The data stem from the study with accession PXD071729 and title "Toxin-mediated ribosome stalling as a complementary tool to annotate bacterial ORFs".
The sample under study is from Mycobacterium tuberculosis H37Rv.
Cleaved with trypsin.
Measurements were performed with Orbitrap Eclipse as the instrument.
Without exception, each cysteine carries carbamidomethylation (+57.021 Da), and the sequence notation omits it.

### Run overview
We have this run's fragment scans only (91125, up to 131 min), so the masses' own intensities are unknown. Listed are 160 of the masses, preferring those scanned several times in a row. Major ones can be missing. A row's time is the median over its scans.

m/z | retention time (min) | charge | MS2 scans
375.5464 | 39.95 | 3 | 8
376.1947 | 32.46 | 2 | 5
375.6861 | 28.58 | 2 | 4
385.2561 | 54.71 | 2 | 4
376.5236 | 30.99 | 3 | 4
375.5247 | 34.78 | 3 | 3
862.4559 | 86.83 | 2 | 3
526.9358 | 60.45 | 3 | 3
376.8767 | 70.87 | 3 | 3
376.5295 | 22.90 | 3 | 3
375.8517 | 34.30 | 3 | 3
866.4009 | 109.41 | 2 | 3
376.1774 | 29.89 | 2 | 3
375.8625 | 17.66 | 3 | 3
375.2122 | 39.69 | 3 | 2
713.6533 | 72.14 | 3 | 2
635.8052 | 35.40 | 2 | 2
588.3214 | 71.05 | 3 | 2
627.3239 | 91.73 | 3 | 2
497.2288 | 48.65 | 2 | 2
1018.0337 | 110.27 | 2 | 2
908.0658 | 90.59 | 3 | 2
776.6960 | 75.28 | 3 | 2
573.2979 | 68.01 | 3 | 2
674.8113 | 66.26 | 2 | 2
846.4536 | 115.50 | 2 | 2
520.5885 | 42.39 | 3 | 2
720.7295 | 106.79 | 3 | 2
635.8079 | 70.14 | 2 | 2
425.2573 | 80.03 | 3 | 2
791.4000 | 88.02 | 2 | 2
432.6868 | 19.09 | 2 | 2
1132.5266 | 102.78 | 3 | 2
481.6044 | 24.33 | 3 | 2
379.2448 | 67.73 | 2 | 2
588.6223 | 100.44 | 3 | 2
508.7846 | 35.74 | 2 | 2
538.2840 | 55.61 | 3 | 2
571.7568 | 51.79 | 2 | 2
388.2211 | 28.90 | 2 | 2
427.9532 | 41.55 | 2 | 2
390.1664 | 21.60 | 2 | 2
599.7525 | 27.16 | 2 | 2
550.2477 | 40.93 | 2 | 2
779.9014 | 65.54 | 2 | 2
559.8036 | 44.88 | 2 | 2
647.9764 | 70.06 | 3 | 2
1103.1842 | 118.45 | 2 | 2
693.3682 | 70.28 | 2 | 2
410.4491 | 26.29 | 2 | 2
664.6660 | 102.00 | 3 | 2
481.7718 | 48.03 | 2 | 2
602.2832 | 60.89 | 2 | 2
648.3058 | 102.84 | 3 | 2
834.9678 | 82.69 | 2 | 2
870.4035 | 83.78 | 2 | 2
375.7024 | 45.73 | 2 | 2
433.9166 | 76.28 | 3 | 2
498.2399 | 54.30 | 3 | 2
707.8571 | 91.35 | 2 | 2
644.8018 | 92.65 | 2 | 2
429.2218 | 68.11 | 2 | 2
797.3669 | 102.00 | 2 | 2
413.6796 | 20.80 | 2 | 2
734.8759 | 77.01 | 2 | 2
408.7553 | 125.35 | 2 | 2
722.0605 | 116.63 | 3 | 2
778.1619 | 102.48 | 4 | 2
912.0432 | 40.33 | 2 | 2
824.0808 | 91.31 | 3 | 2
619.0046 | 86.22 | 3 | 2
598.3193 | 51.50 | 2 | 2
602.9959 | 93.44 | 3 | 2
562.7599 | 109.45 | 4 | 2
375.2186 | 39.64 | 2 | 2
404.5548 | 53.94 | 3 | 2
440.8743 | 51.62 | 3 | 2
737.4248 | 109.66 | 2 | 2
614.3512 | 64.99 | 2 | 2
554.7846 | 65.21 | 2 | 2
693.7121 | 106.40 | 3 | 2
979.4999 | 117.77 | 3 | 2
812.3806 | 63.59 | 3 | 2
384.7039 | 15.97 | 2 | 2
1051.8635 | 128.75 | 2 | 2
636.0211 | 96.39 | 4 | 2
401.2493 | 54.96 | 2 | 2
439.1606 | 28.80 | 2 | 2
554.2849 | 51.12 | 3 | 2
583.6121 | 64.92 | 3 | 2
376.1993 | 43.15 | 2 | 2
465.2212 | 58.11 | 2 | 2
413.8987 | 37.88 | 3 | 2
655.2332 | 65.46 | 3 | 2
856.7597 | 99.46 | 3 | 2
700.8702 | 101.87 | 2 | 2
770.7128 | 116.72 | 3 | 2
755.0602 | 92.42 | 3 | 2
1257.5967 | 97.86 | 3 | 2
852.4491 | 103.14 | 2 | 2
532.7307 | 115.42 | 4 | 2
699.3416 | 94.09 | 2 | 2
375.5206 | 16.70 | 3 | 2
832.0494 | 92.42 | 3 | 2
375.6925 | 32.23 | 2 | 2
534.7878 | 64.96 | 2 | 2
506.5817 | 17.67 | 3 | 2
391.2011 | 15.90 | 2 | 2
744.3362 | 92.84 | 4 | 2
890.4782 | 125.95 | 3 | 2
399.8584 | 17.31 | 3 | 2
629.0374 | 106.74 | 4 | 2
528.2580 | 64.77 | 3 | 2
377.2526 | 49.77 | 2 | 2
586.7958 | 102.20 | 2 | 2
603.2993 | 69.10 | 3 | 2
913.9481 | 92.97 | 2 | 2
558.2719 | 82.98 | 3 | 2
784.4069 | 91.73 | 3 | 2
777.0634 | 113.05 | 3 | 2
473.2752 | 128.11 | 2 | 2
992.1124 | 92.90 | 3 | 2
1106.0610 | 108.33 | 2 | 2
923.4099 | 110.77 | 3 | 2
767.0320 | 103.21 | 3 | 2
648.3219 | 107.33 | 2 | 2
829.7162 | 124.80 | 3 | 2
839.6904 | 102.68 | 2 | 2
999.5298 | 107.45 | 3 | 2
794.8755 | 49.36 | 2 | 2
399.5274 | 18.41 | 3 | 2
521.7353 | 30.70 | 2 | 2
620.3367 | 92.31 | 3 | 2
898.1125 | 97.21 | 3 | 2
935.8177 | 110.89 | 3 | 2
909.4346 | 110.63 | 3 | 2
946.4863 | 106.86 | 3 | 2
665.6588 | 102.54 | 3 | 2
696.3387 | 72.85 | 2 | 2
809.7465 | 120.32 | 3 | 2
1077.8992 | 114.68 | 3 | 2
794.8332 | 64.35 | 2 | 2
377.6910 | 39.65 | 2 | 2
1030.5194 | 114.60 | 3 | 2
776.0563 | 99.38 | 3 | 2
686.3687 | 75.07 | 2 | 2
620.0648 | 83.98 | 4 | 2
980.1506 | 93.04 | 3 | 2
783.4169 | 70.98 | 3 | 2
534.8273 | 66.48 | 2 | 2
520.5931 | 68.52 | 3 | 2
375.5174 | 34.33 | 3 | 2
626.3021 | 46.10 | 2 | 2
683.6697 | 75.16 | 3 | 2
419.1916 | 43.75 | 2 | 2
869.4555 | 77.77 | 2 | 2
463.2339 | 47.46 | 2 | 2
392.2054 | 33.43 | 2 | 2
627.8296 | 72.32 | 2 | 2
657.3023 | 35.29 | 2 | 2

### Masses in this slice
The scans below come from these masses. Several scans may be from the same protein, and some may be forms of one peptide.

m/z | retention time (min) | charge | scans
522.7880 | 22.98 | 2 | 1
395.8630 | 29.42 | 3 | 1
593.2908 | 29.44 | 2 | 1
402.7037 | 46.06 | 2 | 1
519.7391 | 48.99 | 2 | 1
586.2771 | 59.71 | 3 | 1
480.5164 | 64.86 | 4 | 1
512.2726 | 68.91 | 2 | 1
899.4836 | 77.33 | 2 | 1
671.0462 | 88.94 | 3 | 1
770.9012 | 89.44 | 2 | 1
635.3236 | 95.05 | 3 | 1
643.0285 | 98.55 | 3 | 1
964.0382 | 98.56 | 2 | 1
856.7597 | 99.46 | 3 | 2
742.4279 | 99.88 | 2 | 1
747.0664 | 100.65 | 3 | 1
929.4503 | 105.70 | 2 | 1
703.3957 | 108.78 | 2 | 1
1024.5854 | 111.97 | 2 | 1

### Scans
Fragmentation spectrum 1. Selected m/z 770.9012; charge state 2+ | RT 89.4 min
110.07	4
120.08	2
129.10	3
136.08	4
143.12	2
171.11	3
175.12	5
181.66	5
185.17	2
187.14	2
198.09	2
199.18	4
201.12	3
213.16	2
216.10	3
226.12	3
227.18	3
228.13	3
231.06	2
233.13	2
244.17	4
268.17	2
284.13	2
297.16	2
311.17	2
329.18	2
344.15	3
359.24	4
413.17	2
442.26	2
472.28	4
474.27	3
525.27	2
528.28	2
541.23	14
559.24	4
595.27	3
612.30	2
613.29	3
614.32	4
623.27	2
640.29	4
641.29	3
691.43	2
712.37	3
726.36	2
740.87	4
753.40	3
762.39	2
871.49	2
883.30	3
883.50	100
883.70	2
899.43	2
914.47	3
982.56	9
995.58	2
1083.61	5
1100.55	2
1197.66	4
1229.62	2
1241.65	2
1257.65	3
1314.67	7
Annotation: 175.12 -> y1 | 198.09 -> internal NT-H2O | 201.12 -> internal TV | 216.10 -> internal NT | 226.12 -> internal PQ | 228.13 -> internal LN | 231.06 -> b2 | 311.17 -> internal LNT-H2O | 329.18 -> internal LNT | 344.15 -> b3 | 359.24 -> y3 | 442.26 -> y8++ | 474.27 -> y4 | 541.23 -> b5-H2O | 559.24 -> b5 | 640.29 -> b6-H2O | 641.29 -> b6-NH3 | 762.39 -> precursor-NH3++ | 883.50 -> y8 | 982.56 -> y9 | 1083.61 -> y10 | 1197.66 -> y11
Call: DDLNTVPQALDLAR - 0.99
Protein: Cation-transporting P-type ATPase B (ctpB, P9WPT9)
Probable co-eluting peptide: GIRPLFDDITEGHA (2+, m/z 770.89): 171.11 -> b2 | 284.13 -> y3 | 914.47 -> b8 | 1257.65 -> b11 | 1314.67 -> b12

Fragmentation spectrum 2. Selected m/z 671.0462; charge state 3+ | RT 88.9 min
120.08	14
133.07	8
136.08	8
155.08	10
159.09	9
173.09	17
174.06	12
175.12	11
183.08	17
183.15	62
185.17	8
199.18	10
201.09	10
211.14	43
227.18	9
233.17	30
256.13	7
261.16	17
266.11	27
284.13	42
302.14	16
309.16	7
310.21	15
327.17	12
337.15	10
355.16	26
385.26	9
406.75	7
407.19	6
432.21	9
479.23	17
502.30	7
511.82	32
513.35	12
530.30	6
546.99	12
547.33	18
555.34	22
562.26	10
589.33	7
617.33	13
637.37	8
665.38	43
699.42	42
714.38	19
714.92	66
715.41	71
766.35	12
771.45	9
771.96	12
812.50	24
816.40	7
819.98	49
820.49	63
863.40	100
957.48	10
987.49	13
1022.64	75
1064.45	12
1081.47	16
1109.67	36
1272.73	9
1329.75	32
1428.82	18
Annotation: 136.08 -> Imm-Y | 173.09 -> a2 | 175.12 -> y1 | 183.08 -> b2-H2O | 183.15 -> internal PI-CO | 199.18 -> internal II-CO | 201.09 -> b2 | 211.14 -> internal PI | 227.18 -> internal II | 284.13 -> b3-H2O | 302.14 -> b3 | 310.21 -> internal PIV | 355.16 -> b4-H2O | 385.26 -> y3 | 406.75 -> y7++ | 407.19 -> internal VGYS | 511.82 -> y9++ | 513.35 -> y4 | 530.30 -> internal PIVGY | 555.34 -> y10++ | 617.33 -> internal PIVGYS | 665.38 -> y12++ | 699.42 -> y6 | 714.92 -> y13++ | 715.41 -> y13++ iso1 | 771.45 -> y14++ | 771.96 -> y14++ iso1 | 812.50 -> y7 | 819.98 -> y15++ | 820.49 -> y15++ iso1 | 1022.64 -> y9 | 1109.67 -> y10 | 1272.73 -> y11 | 1329.75 -> y12 | 1428.82 -> y13
Call: EATAPIVGYSPIIGEKPLR - 0.99
Protein: Phosphoenolpyruvate transferase (fbiA, P9WP81)

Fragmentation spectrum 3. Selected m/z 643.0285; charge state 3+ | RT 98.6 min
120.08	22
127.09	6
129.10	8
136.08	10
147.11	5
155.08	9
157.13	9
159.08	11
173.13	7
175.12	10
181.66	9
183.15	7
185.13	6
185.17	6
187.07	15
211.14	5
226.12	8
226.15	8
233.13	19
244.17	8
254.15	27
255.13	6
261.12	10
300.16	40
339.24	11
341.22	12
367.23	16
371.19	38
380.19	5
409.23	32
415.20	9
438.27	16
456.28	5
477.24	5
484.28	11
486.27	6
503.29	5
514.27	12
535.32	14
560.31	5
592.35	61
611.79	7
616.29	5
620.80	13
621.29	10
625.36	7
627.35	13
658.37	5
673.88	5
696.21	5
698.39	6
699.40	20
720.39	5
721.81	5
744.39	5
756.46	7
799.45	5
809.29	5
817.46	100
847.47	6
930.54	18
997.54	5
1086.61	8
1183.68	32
Annotation: 127.09 -> internal PG-CO | 129.10 -> y1-H2O | 136.08 -> Imm-Y | 147.11 -> y1 | 155.08 -> internal PG | 157.13 -> internal AL-CO | 159.08 -> a2 | 183.15 -> internal LP-CO | 185.13 -> internal AL | 187.07 -> b2 | 211.14 -> internal LP | 226.12 -> internal PQ | 226.15 -> y2-H2O | 233.13 -> internal PY-CO | 244.17 -> y2 | 254.15 -> internal PGV | 261.12 -> internal PY | 300.16 -> b3 | 341.22 -> y3 | 367.23 -> internal PGVL | 371.19 -> b4 | 380.19 -> internal PQGP | 409.23 -> y8++ | 415.20 -> internal PYPG | 438.27 -> y4 | 456.28 -> a5 | 484.28 -> b5 | 514.27 -> internal PYPGV | 535.32 -> y5 | 592.35 -> y6 | 627.35 -> internal PYPGVL | 673.88 -> y13++ | 744.39 -> b7 | 817.46 -> y8 | 930.54 -> y9 | 997.54 -> b10 | 1183.68 -> y12
Call: DALALPYPGVLPQGPPPPK - 0.99
Protein: Ribonuclease PH (rph, P9WGZ7)

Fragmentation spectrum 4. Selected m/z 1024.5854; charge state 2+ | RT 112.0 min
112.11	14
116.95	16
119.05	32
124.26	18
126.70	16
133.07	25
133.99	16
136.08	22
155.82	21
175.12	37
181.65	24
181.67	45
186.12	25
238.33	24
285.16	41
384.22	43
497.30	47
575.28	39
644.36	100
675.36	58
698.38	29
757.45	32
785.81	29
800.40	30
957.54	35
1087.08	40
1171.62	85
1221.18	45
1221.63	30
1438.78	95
Annotation: 186.12 -> a2 | 285.16 -> b3 | 384.22 -> b4 | 497.30 -> b5 | 644.36 -> y6 | 757.45 -> y7 | 1438.78 -> y14
Call: NVAVLLPDGAELVIPASELK - 0.90
Protein: Cation-transporting P-type ATPase B (ctpB, P9WPT9)

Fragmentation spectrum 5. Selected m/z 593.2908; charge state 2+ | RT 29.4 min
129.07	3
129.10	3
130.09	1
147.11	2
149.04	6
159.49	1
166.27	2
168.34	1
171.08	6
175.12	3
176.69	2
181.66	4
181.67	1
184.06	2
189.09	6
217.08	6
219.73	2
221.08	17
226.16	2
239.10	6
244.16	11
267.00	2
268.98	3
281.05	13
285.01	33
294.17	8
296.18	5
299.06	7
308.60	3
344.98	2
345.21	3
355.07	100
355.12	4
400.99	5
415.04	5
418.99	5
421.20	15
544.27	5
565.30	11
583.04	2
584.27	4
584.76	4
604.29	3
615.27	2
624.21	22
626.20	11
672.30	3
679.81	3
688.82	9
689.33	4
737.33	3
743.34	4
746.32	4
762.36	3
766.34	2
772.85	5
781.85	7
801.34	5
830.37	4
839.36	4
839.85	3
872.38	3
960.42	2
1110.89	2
Annotation: 129.10 -> y1-H2O | 130.09 -> y1-NH3 | 147.11 -> y1 | 615.27 -> y5 | 672.30 -> y6 | 743.34 -> y7 | 872.38 -> y8
Call: VTLEAGEDHSK - 0.90
Protein: Membrane protein Rv1476 (Rv1476, O53167)

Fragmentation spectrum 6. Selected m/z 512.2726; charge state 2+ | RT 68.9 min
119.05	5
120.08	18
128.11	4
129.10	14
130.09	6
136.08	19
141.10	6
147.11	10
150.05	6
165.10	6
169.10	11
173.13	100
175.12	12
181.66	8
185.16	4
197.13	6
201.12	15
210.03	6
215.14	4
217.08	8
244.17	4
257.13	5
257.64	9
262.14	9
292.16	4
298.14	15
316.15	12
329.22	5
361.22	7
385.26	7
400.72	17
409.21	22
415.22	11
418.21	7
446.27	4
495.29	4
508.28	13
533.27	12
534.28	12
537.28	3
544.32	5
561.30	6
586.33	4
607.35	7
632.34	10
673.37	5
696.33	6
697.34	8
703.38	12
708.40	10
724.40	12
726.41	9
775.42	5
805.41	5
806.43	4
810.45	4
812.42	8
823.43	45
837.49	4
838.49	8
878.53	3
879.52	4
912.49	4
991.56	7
Annotation: 120.08 -> Imm-F | 129.10 -> y1-H2O | 130.09 -> y1-NH3 | 147.11 -> y1 | 173.13 -> a2 | 201.12 -> b2 | 217.08 -> internal DT | 262.14 -> y2 | 298.14 -> b3-H2O | 316.15 -> b3 | 409.21 -> y3 | 415.22 -> internal DTVV | 508.28 -> y4 | 607.35 -> y5 | 708.40 -> y6 | 805.41 -> y7-H2O | 823.43 -> y7
Call: SIDTVVFDK - 0.99
Protein: Cation-transporting P-type ATPase B (ctpB, P9WPT9)

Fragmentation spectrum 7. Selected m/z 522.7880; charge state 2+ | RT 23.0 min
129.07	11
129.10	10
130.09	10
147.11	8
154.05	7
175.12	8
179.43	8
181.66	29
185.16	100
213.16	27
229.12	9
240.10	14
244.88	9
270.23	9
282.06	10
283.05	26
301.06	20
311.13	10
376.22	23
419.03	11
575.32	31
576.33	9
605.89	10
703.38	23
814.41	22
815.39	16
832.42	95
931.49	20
Annotation: 129.10 -> y1-H2O | 130.09 -> y1-NH3 | 147.11 -> y1 | 185.16 -> a2 | 213.16 -> b2 | 229.12 -> internal VE | 376.22 -> y3 | 575.32 -> y5 | 703.38 -> y6 | 814.41 -> y7-H2O | 815.39 -> y7-NH3 | 832.42 -> y7 | 931.49 -> y8
Call: LVEQAQTQK - 0.99
Protein: Cation-transporting P-type ATPase B (ctpB, P9WPT9)

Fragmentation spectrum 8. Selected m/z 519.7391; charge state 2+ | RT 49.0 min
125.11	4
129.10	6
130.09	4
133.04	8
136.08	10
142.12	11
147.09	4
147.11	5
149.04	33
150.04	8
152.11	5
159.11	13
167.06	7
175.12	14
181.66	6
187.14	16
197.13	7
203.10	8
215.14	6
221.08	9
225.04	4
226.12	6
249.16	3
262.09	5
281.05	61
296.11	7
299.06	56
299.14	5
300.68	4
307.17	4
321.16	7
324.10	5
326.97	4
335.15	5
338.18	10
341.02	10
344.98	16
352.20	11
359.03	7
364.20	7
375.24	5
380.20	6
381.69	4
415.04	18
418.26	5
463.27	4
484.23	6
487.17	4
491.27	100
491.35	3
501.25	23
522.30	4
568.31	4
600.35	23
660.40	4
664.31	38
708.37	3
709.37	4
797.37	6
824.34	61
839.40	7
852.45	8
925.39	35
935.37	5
Annotation: 133.04 -> Imm-C(cam) | 136.08 -> Imm-Y | 175.12 -> y1 | 187.14 -> a2 | 197.13 -> b2-H2O | 215.14 -> b2 | 321.16 -> y2-NH3 | 338.18 -> y2 | 487.17 -> internal CYY | 501.25 -> y3 | 664.31 -> y4 | 824.34 -> y5 | 925.39 -> y6
Call: LTCYYYR - 0.99
Protein: Probable succinate dehydrogenase [membrane anchor subunit] (Succinic dehydrogenase) (Rv0249c, O53671)

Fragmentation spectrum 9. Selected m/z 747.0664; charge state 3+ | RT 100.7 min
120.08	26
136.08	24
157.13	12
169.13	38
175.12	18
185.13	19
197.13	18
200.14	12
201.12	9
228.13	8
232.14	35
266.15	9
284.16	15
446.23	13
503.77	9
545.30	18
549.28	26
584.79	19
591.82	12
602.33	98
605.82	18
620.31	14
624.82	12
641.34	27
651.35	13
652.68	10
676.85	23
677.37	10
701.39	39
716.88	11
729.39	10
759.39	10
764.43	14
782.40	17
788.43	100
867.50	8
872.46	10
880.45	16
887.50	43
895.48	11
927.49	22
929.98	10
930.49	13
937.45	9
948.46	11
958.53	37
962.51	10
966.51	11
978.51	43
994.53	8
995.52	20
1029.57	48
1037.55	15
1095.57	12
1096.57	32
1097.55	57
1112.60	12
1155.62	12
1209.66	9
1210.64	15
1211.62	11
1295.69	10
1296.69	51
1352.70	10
Annotation: 157.13 -> internal AI-CO | 175.12 -> y1 | 185.13 -> internal AI | 201.12 -> b2 | 232.14 -> y2 | 446.23 -> y4 | 545.30 -> y5 | 549.28 -> b10++ | 602.33 -> y6 | 605.82 -> b11++ | 641.34 -> b12++ | 676.85 -> b13++ | 701.39 -> y7 | 788.43 -> y8 | 887.50 -> y9 | 958.53 -> y10 | 995.52 -> b20-H2O++ | 1029.57 -> y11 | 1097.55 -> b10 | 1210.64 -> b11 | 1352.70 -> b13
Call: LSDPRPLSCAIAAVSVGVVDGR - 0.99
Protein: Ribonuclease PH (rph, P9WGZ7)

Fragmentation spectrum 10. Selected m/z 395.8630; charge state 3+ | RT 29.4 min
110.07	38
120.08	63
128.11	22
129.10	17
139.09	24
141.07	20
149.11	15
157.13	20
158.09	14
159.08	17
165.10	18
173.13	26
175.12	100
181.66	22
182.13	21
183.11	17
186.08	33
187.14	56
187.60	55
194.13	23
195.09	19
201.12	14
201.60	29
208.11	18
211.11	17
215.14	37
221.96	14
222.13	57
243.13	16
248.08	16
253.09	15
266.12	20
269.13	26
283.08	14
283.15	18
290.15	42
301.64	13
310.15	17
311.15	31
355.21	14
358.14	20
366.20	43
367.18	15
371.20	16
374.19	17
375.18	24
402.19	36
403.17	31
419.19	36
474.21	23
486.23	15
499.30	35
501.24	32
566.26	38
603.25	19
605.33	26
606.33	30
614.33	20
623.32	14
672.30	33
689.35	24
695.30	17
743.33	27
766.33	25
Annotation: 110.07 -> Imm-H | 129.10 -> y1-H2O | 173.13 -> a2 | 183.11 -> b2-H2O | 201.12 -> b2 | 371.20 -> y3 | 486.23 -> y4 | 672.30 -> y6 | 743.33 -> y7
Call: VTLEAGEDHSK - 0.90
Protein: Membrane protein Rv1476 (Rv1476, O53167)
Probable co-eluting peptide: QPGHAEFEDR (3+, m/z 395.85): 175.12 -> y1 | 290.15 -> y2 | 419.19 -> y3 | 566.26 -> y4 | 695.30 -> y5 | 766.33 -> y6

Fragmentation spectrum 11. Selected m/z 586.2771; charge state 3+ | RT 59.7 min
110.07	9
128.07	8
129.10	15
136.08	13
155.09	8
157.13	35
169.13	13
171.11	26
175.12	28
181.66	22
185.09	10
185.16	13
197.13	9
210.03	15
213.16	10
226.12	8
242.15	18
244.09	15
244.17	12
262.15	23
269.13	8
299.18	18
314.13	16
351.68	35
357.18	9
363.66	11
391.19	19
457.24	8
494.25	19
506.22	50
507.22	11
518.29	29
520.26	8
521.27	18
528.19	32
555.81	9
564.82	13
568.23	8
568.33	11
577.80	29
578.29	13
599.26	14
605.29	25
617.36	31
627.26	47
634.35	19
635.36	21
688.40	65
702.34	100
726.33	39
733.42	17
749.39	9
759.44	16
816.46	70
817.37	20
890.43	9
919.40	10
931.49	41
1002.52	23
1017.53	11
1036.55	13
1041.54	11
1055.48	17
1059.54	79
Annotation: 110.07 -> Imm-H | 175.12 -> y1 | 262.15 -> y2 | 314.13 -> b5++ | 351.68 -> y6++ | 363.66 -> b6++ | 391.19 -> y3 | 506.22 -> y4 | 528.19 -> b4 | 599.26 -> a5 | 605.29 -> y5 | 627.26 -> b5 | 702.34 -> y6 | 726.33 -> b6 | 817.37 -> y7 | 1055.48 -> b9
Call: CETHVVITDPVDESR - 0.99
Protein: Phosphoenolpyruvate transferase (fbiA, P9WP81)
Probable co-eluting peptide: IGADGAAVLTER (2+, m/z 586.82): 171.11 -> b2 | 242.15 -> b3 | 357.18 -> b4 | 518.29 -> y4 | 617.36 -> y5 | 688.40 -> y6 | 759.44 -> y7 | 816.46 -> y8 | 931.49 -> y9 | 1002.52 -> y10 | 1059.54 -> y11

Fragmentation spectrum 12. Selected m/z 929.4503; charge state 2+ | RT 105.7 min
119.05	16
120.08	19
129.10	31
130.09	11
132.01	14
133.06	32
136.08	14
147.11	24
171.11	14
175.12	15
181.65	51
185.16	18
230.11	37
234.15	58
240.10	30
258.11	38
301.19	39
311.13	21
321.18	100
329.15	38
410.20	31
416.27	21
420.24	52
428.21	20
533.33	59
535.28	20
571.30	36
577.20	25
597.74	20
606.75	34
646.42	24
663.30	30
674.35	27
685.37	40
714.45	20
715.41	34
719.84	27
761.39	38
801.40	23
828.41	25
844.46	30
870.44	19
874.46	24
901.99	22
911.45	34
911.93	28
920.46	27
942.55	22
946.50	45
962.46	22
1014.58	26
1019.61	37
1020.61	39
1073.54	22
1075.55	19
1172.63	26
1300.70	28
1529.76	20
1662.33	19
Annotation: no ion series assigned
Call: no reliable match

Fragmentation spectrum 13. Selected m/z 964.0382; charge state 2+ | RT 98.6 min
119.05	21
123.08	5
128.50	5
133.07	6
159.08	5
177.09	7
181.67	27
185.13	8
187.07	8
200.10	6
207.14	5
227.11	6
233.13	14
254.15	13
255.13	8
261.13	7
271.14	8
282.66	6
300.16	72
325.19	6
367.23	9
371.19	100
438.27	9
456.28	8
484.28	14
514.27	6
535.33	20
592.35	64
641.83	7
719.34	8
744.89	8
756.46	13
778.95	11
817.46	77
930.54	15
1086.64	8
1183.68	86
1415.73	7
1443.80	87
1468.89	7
The same neutral mass as scan 3, in a different charge state and at about the same time. The peaks in common include scan 3's b4, b5, y4, y5, y6, y8, y9 and y12.
Annotation: 159.08 -> a2 | 185.13 -> internal AL | 187.07 -> b2 | 254.15 -> internal PGV | 300.16 -> b3 | 367.23 -> internal PGVL | 371.19 -> b4 | 438.27 -> y4 | 484.28 -> b5 | 535.33 -> y5 | 592.35 -> y6 | 778.95 -> y15++ | 817.46 -> y8 | 930.54 -> y9 | 1086.64 -> y11 | 1183.68 -> y12 | 1443.80 -> y14
Call: DALALPYPGVLPQGPPPPK - 0.99
Protein: Ribonuclease PH (rph, P9WGZ7)

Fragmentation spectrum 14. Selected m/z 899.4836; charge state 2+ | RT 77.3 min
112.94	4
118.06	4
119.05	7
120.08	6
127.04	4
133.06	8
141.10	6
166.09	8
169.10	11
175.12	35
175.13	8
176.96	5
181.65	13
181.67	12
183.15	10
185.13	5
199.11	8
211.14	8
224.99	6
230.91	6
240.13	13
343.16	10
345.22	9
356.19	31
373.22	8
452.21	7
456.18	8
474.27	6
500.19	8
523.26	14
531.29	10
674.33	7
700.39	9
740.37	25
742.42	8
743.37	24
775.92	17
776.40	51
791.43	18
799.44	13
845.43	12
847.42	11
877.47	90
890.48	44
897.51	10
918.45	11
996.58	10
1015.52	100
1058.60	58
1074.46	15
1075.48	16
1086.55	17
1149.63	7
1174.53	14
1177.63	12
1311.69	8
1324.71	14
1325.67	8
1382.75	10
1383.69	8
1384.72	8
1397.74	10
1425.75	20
Annotation: 120.08 -> Imm-F | 175.12 -> y1 | 356.19 -> y3-NH3 | 373.22 -> y3 | 452.21 -> b5-H2O | 474.27 -> y4 | 700.39 -> y13++ | 740.37 -> b7 | 799.44 -> y15++ | 890.48 -> precursor-H2O++ | 1058.60 -> y10 | 1149.63 -> a12 | 1177.63 -> b12 | 1324.71 -> b13 | 1382.75 -> y13-NH3 | 1397.74 -> a14 | 1425.75 -> b14
Call: [Acetyl]-SAPTANRPAIGVFTPTR - 0.90
Protein: Probable succinate dehydrogenase [membrane anchor subunit] (Succinic dehydrogenase) (Rv0249c, O53671)
Probable co-eluting peptide: SSPASSPELTPALEATAAPAAPSGASTTR (3+, m/z 899.45): 343.16 -> b4 | 847.42 -> y9 | 1015.52 -> y11 | 1086.55 -> y12

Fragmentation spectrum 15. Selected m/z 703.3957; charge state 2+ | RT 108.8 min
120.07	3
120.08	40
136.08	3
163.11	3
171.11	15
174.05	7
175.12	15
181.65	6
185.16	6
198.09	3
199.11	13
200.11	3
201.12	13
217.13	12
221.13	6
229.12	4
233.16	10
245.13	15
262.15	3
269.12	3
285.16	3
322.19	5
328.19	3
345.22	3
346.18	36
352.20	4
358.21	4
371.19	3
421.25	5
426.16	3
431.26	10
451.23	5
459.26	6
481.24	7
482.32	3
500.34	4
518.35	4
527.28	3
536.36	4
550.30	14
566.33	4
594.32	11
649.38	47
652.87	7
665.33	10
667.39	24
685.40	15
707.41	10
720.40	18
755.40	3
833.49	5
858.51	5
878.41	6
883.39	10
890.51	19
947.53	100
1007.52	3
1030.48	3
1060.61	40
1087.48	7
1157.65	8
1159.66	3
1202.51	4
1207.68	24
Annotation: 120.08 -> Imm-F | 171.11 -> a2 | 175.12 -> y1 | 199.11 -> b2 | 217.13 -> internal PF-CO | 245.13 -> internal PF | 285.16 -> internal GGLG | 346.18 -> b3 | 358.21 -> internal PFI | 431.26 -> a4 | 451.23 -> y3 | 459.26 -> b4 | 550.30 -> y4 | 652.87 -> y12++ | 720.40 -> y6 | 833.49 -> y7 | 890.51 -> y8 | 947.53 -> y9 | 1060.61 -> y10 | 1207.68 -> y11
Call: TPFIGGLGIVFER - 0.99
Protein: Thioesterase domain-containing protein (Rv1532c, O06178)

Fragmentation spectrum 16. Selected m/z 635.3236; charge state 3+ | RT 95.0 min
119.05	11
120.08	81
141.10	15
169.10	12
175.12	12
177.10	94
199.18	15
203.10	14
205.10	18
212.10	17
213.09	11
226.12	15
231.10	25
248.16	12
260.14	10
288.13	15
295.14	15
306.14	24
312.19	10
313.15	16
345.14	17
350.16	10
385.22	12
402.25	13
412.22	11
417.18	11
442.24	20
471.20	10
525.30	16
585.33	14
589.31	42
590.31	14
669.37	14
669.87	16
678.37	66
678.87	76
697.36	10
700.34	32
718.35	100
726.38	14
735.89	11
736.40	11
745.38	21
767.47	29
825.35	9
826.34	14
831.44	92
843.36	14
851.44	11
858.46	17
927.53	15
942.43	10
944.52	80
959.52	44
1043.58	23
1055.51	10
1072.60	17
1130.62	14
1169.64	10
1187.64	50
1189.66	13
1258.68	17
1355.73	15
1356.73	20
Annotation: 120.08 -> Imm-F | 141.10 -> internal PA-CO | 169.10 -> internal PA | 177.10 -> a2 | 203.10 -> internal TE-CO | 205.10 -> b2 | 212.10 -> internal NP | 213.09 -> internal TE-H2O | 226.12 -> internal PAG | 231.10 -> internal TE | 248.16 -> y2 | 288.13 -> b3-H2O | 306.14 -> b3 | 313.15 -> internal PAGS | 345.14 -> internal TEN | 385.22 -> y3 | 412.22 -> internal PAGSV | 417.18 -> b4-H2O | 442.24 -> y4 | 471.20 -> internal EFGH | 525.30 -> internal PAGSVL | 589.31 -> y5 | 669.37 -> y13-H2O++ | 669.87 -> y13-H2O++ iso1 | 678.37 -> y13++ | 678.87 -> y13++ iso1 | 700.34 -> y6-H2O | 718.35 -> y6 | 726.38 -> y14-H2O++ | 831.44 -> y7 | 843.36 -> b9-H2O | 942.43 -> b10-H2O | 944.52 -> y8 | 1043.58 -> y9 | 1055.51 -> b11-H2O | 1130.62 -> y10 | 1169.64 -> y11-H2O | 1187.64 -> y11 | 1258.68 -> y12 | 1355.73 -> y13 | 1356.73 -> y13 iso1
Call: GFTENPAGSVLIEFGHTK - 0.99
Protein: Ribonuclease PH (rph, P9WGZ7)

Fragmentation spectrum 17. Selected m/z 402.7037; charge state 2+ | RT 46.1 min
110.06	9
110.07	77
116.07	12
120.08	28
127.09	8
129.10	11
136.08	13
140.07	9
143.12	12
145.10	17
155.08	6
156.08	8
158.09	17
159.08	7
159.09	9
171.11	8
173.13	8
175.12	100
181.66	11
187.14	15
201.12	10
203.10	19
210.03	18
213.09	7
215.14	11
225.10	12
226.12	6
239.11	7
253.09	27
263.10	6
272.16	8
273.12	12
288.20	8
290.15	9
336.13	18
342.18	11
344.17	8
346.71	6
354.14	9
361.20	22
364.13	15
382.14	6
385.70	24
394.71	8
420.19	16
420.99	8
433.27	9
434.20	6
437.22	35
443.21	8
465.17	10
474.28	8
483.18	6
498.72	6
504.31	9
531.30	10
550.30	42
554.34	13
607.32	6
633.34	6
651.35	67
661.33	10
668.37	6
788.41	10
Annotation: 158.09 -> y1-NH3 | 159.08 -> a2 | 159.09 -> Imm-W | 175.12 -> y1 | 344.17 -> y2-NH3 | 361.20 -> y2 | 474.28 -> y3 | 531.30 -> y4
Call: EGSGIWR - 0.98
Protein: Cation-transporting P-type ATPase B (ctpB, P9WPT9)
Probable co-eluting peptide: ATEDHTIFDR (3+, m/z 402.19): 290.15 -> y2 | 437.22 -> y3 | 550.30 -> y4 | 651.35 -> y5 | 788.41 -> y6

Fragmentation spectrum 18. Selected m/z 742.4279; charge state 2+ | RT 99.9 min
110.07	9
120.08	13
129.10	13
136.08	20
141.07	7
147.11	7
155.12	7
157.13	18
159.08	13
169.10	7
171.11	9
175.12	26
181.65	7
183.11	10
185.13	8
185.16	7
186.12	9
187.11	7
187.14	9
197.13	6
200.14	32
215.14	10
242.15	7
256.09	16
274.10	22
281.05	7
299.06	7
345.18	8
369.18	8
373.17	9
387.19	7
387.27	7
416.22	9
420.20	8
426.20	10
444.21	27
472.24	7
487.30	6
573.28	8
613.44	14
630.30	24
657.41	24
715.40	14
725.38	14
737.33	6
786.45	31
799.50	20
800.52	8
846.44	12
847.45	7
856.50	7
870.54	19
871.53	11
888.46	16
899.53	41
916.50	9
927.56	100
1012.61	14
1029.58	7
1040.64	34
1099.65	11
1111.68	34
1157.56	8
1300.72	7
Annotation: 141.07 -> b2-H2O | 175.12 -> y1 | 242.15 -> internal AIG | 256.09 -> b3-H2O | 274.10 -> b3 | 345.18 -> a4 | 373.17 -> b4 | 387.27 -> y3 | 426.20 -> b5-H2O | 444.21 -> b5 | 613.44 -> y5 | 799.50 -> y7 | 870.54 -> y8 | 927.56 -> y9 | 1040.64 -> y10 | 1111.68 -> y11
Call: GTDVAIGAADIILVR - 0.50; else GTDVALGAADIILVR - 0.50
The sequence fits with Ile and with Leu.
Protein: Cation-transporting P-type ATPase B (ctpB, P9WPT9) (or a close relative)
Probable co-eluting peptide: LASNSLLEGLVVGGR (2+, m/z 742.93): 185.13 -> b2 | 487.30 -> y5 | 657.41 -> y7 | 786.45 -> y8 | 899.53 -> y9 | 1012.61 -> y10 | 1099.65 -> y11 | 1300.72 -> y13

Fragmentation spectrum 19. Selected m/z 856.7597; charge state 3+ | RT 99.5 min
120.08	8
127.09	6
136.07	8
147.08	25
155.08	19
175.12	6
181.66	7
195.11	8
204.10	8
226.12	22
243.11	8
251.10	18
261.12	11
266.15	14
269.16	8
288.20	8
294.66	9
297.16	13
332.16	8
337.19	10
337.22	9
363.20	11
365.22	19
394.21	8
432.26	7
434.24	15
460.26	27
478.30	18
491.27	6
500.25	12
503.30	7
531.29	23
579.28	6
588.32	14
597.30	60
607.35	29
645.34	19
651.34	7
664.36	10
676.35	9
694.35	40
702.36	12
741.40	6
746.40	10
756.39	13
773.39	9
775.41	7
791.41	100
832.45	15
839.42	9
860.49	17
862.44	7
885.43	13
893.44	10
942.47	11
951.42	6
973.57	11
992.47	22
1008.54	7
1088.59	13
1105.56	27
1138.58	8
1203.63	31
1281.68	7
Annotation: 136.07 -> Imm-Y | 147.08 -> y2 | 204.10 -> y3 | 226.12 -> internal PGA | 243.11 -> y4-H2O | 251.10 -> a2 | 261.12 -> y4 | 266.15 -> internal APP | 297.16 -> internal PGAA | 332.16 -> y5 | 337.19 -> internal AAPP | 363.20 -> internal APPP | 365.22 -> internal PGPI | 394.21 -> internal PGAAP | 434.24 -> internal PPPAA | 460.26 -> internal PPPPA | 478.30 -> internal PGPIL | 491.27 -> internal PGAAPP | 500.25 -> y7 | 531.29 -> internal PPPPAA | 597.30 -> y8 | 607.35 -> internal PGPILE | 694.35 -> y9 | 756.39 -> b7 | 791.41 -> y10 | 862.44 -> y11 | 885.43 -> b8 | 942.47 -> b9 | 1138.58 -> b11
Call: DYPGPILEGPVLDDPGAAPPPPAAGGGA - 0.90
Protein: Pilin (mtp, P9WI87)

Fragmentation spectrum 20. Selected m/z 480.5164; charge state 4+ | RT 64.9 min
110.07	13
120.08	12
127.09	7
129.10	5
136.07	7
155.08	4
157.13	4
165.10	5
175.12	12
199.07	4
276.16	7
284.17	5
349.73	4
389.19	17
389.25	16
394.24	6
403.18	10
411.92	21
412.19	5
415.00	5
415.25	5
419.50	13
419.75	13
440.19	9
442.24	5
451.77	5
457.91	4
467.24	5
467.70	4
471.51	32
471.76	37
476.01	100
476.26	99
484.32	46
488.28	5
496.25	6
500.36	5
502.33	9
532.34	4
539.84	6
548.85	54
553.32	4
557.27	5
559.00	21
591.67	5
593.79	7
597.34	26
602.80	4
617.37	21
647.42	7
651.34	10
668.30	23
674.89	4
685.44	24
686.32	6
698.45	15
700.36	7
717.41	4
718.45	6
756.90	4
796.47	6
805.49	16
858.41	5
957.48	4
Annotation: 110.07 -> Imm-H | 175.12 -> y1 | 276.16 -> y2 | 349.73 -> y6++ | 389.25 -> y3 | 403.18 -> b7-H2O++ | 411.92 -> y10+++ | 412.19 -> b7++ | 419.50 -> y14++++ | 419.75 -> y14++++ iso1 | 440.19 -> b4-H2O | 442.24 -> internal DGRL | 467.70 -> b8-H2O++ | 476.01 -> precursor-H2O++++ | 476.26 -> precursor-NH3++++ | 484.32 -> y8++ | 502.33 -> y4 | 539.84 -> y9-H2O++ | 548.85 -> y9++ | 559.00 -> y14+++ | 597.34 -> y15+++ | 617.37 -> y10++ | 668.30 -> b6-H2O | 674.89 -> y11++ | 698.45 -> y6 | 700.36 -> b12-H2O++ | 756.90 -> b13-H2O++
Call: EDGRLDHELRPVIITR - 0.99
Protein: Ribonuclease PH (rph, P9WGZ7)

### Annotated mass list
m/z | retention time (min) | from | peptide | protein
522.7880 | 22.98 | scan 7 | LVEQAQTQK | ctpB
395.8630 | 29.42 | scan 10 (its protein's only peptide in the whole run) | VTLEAGEDHSK | Rv1476 (rests on one peptide)
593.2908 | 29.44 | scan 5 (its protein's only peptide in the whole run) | VTLEAGEDHSK | Rv1476 (rests on one peptide)
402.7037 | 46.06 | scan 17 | EGSGIWR | ctpB
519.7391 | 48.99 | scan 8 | LTCYYYR | Probable succinate dehydrogenase [membrane anchor subunit] (Succinic dehydrogenase) (O53671)
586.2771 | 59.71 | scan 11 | CETHVVITDPVDESR | fbiA
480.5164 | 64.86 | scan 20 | EDGRLDHELRPVIITR | rph
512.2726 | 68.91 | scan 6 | SIDTVVFDK | ctpB
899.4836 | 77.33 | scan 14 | [Acetyl]-SAPTANRPAIGVFTPTR | Probable succinate dehydrogenase [membrane anchor subunit] (Succinic dehydrogenase) (O53671)
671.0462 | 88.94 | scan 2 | EATAPIVGYSPIIGEKPLR | fbiA
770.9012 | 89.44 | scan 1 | DDLNTVPQALDLAR | ctpB
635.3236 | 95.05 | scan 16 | GFTENPAGSVLIEFGHTK | rph
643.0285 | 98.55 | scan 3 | DALALPYPGVLPQGPPPPK | rph
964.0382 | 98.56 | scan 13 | DALALPYPGVLPQGPPPPK | rph
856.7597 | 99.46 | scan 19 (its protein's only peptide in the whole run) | DYPGPILEGPVLDDPGAAPPPPAAGGGA | mtp (rests on one peptide)
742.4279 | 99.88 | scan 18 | GTDVAIGAADIILVR (I or L uncertain) | ctpB (or a close relative)
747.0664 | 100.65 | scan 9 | LSDPRPLSCAIAAVSVGVVDGR | rph
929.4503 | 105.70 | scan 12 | unassigned | -
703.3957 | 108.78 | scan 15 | TPFIGGLGIVFER | Thioesterase domain-containing protein (O06178)
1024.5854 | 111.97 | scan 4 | NVAVLLPDGAELVIPASELK | ctpB

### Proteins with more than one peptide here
- Scans 1, 4, 6, 7, 17 and 18: 6 peptides of Cation-transporting P-type ATPase B (ctpB, P9WPT9). These scans cover residues 194-200, 248-267, 343-351, 439-447 and 666-694 of its 752 residues. 1 of the peptides could also come from a close relative.
- Scans 2 and 11: 2 peptides of Phosphoenolpyruvate transferase (fbiA, P9WP81). These scans cover residues 150-164 and 235-253 of its 331 residues.
- Scans 3, 9, 13, 16 and 20: 4 peptides of Ribonuclease PH (rph, P9WGZ7). These scans cover residues 5-38, 152-173 and 237-255 of its 259 residues.
- Scans 8 and 14: 2 peptides of Probable succinate dehydrogenase [membrane anchor subunit] (Succinic dehydrogenase) (Rv0249c, O53671). These scans cover residues 2-18 and 112-118 of its 273 residues.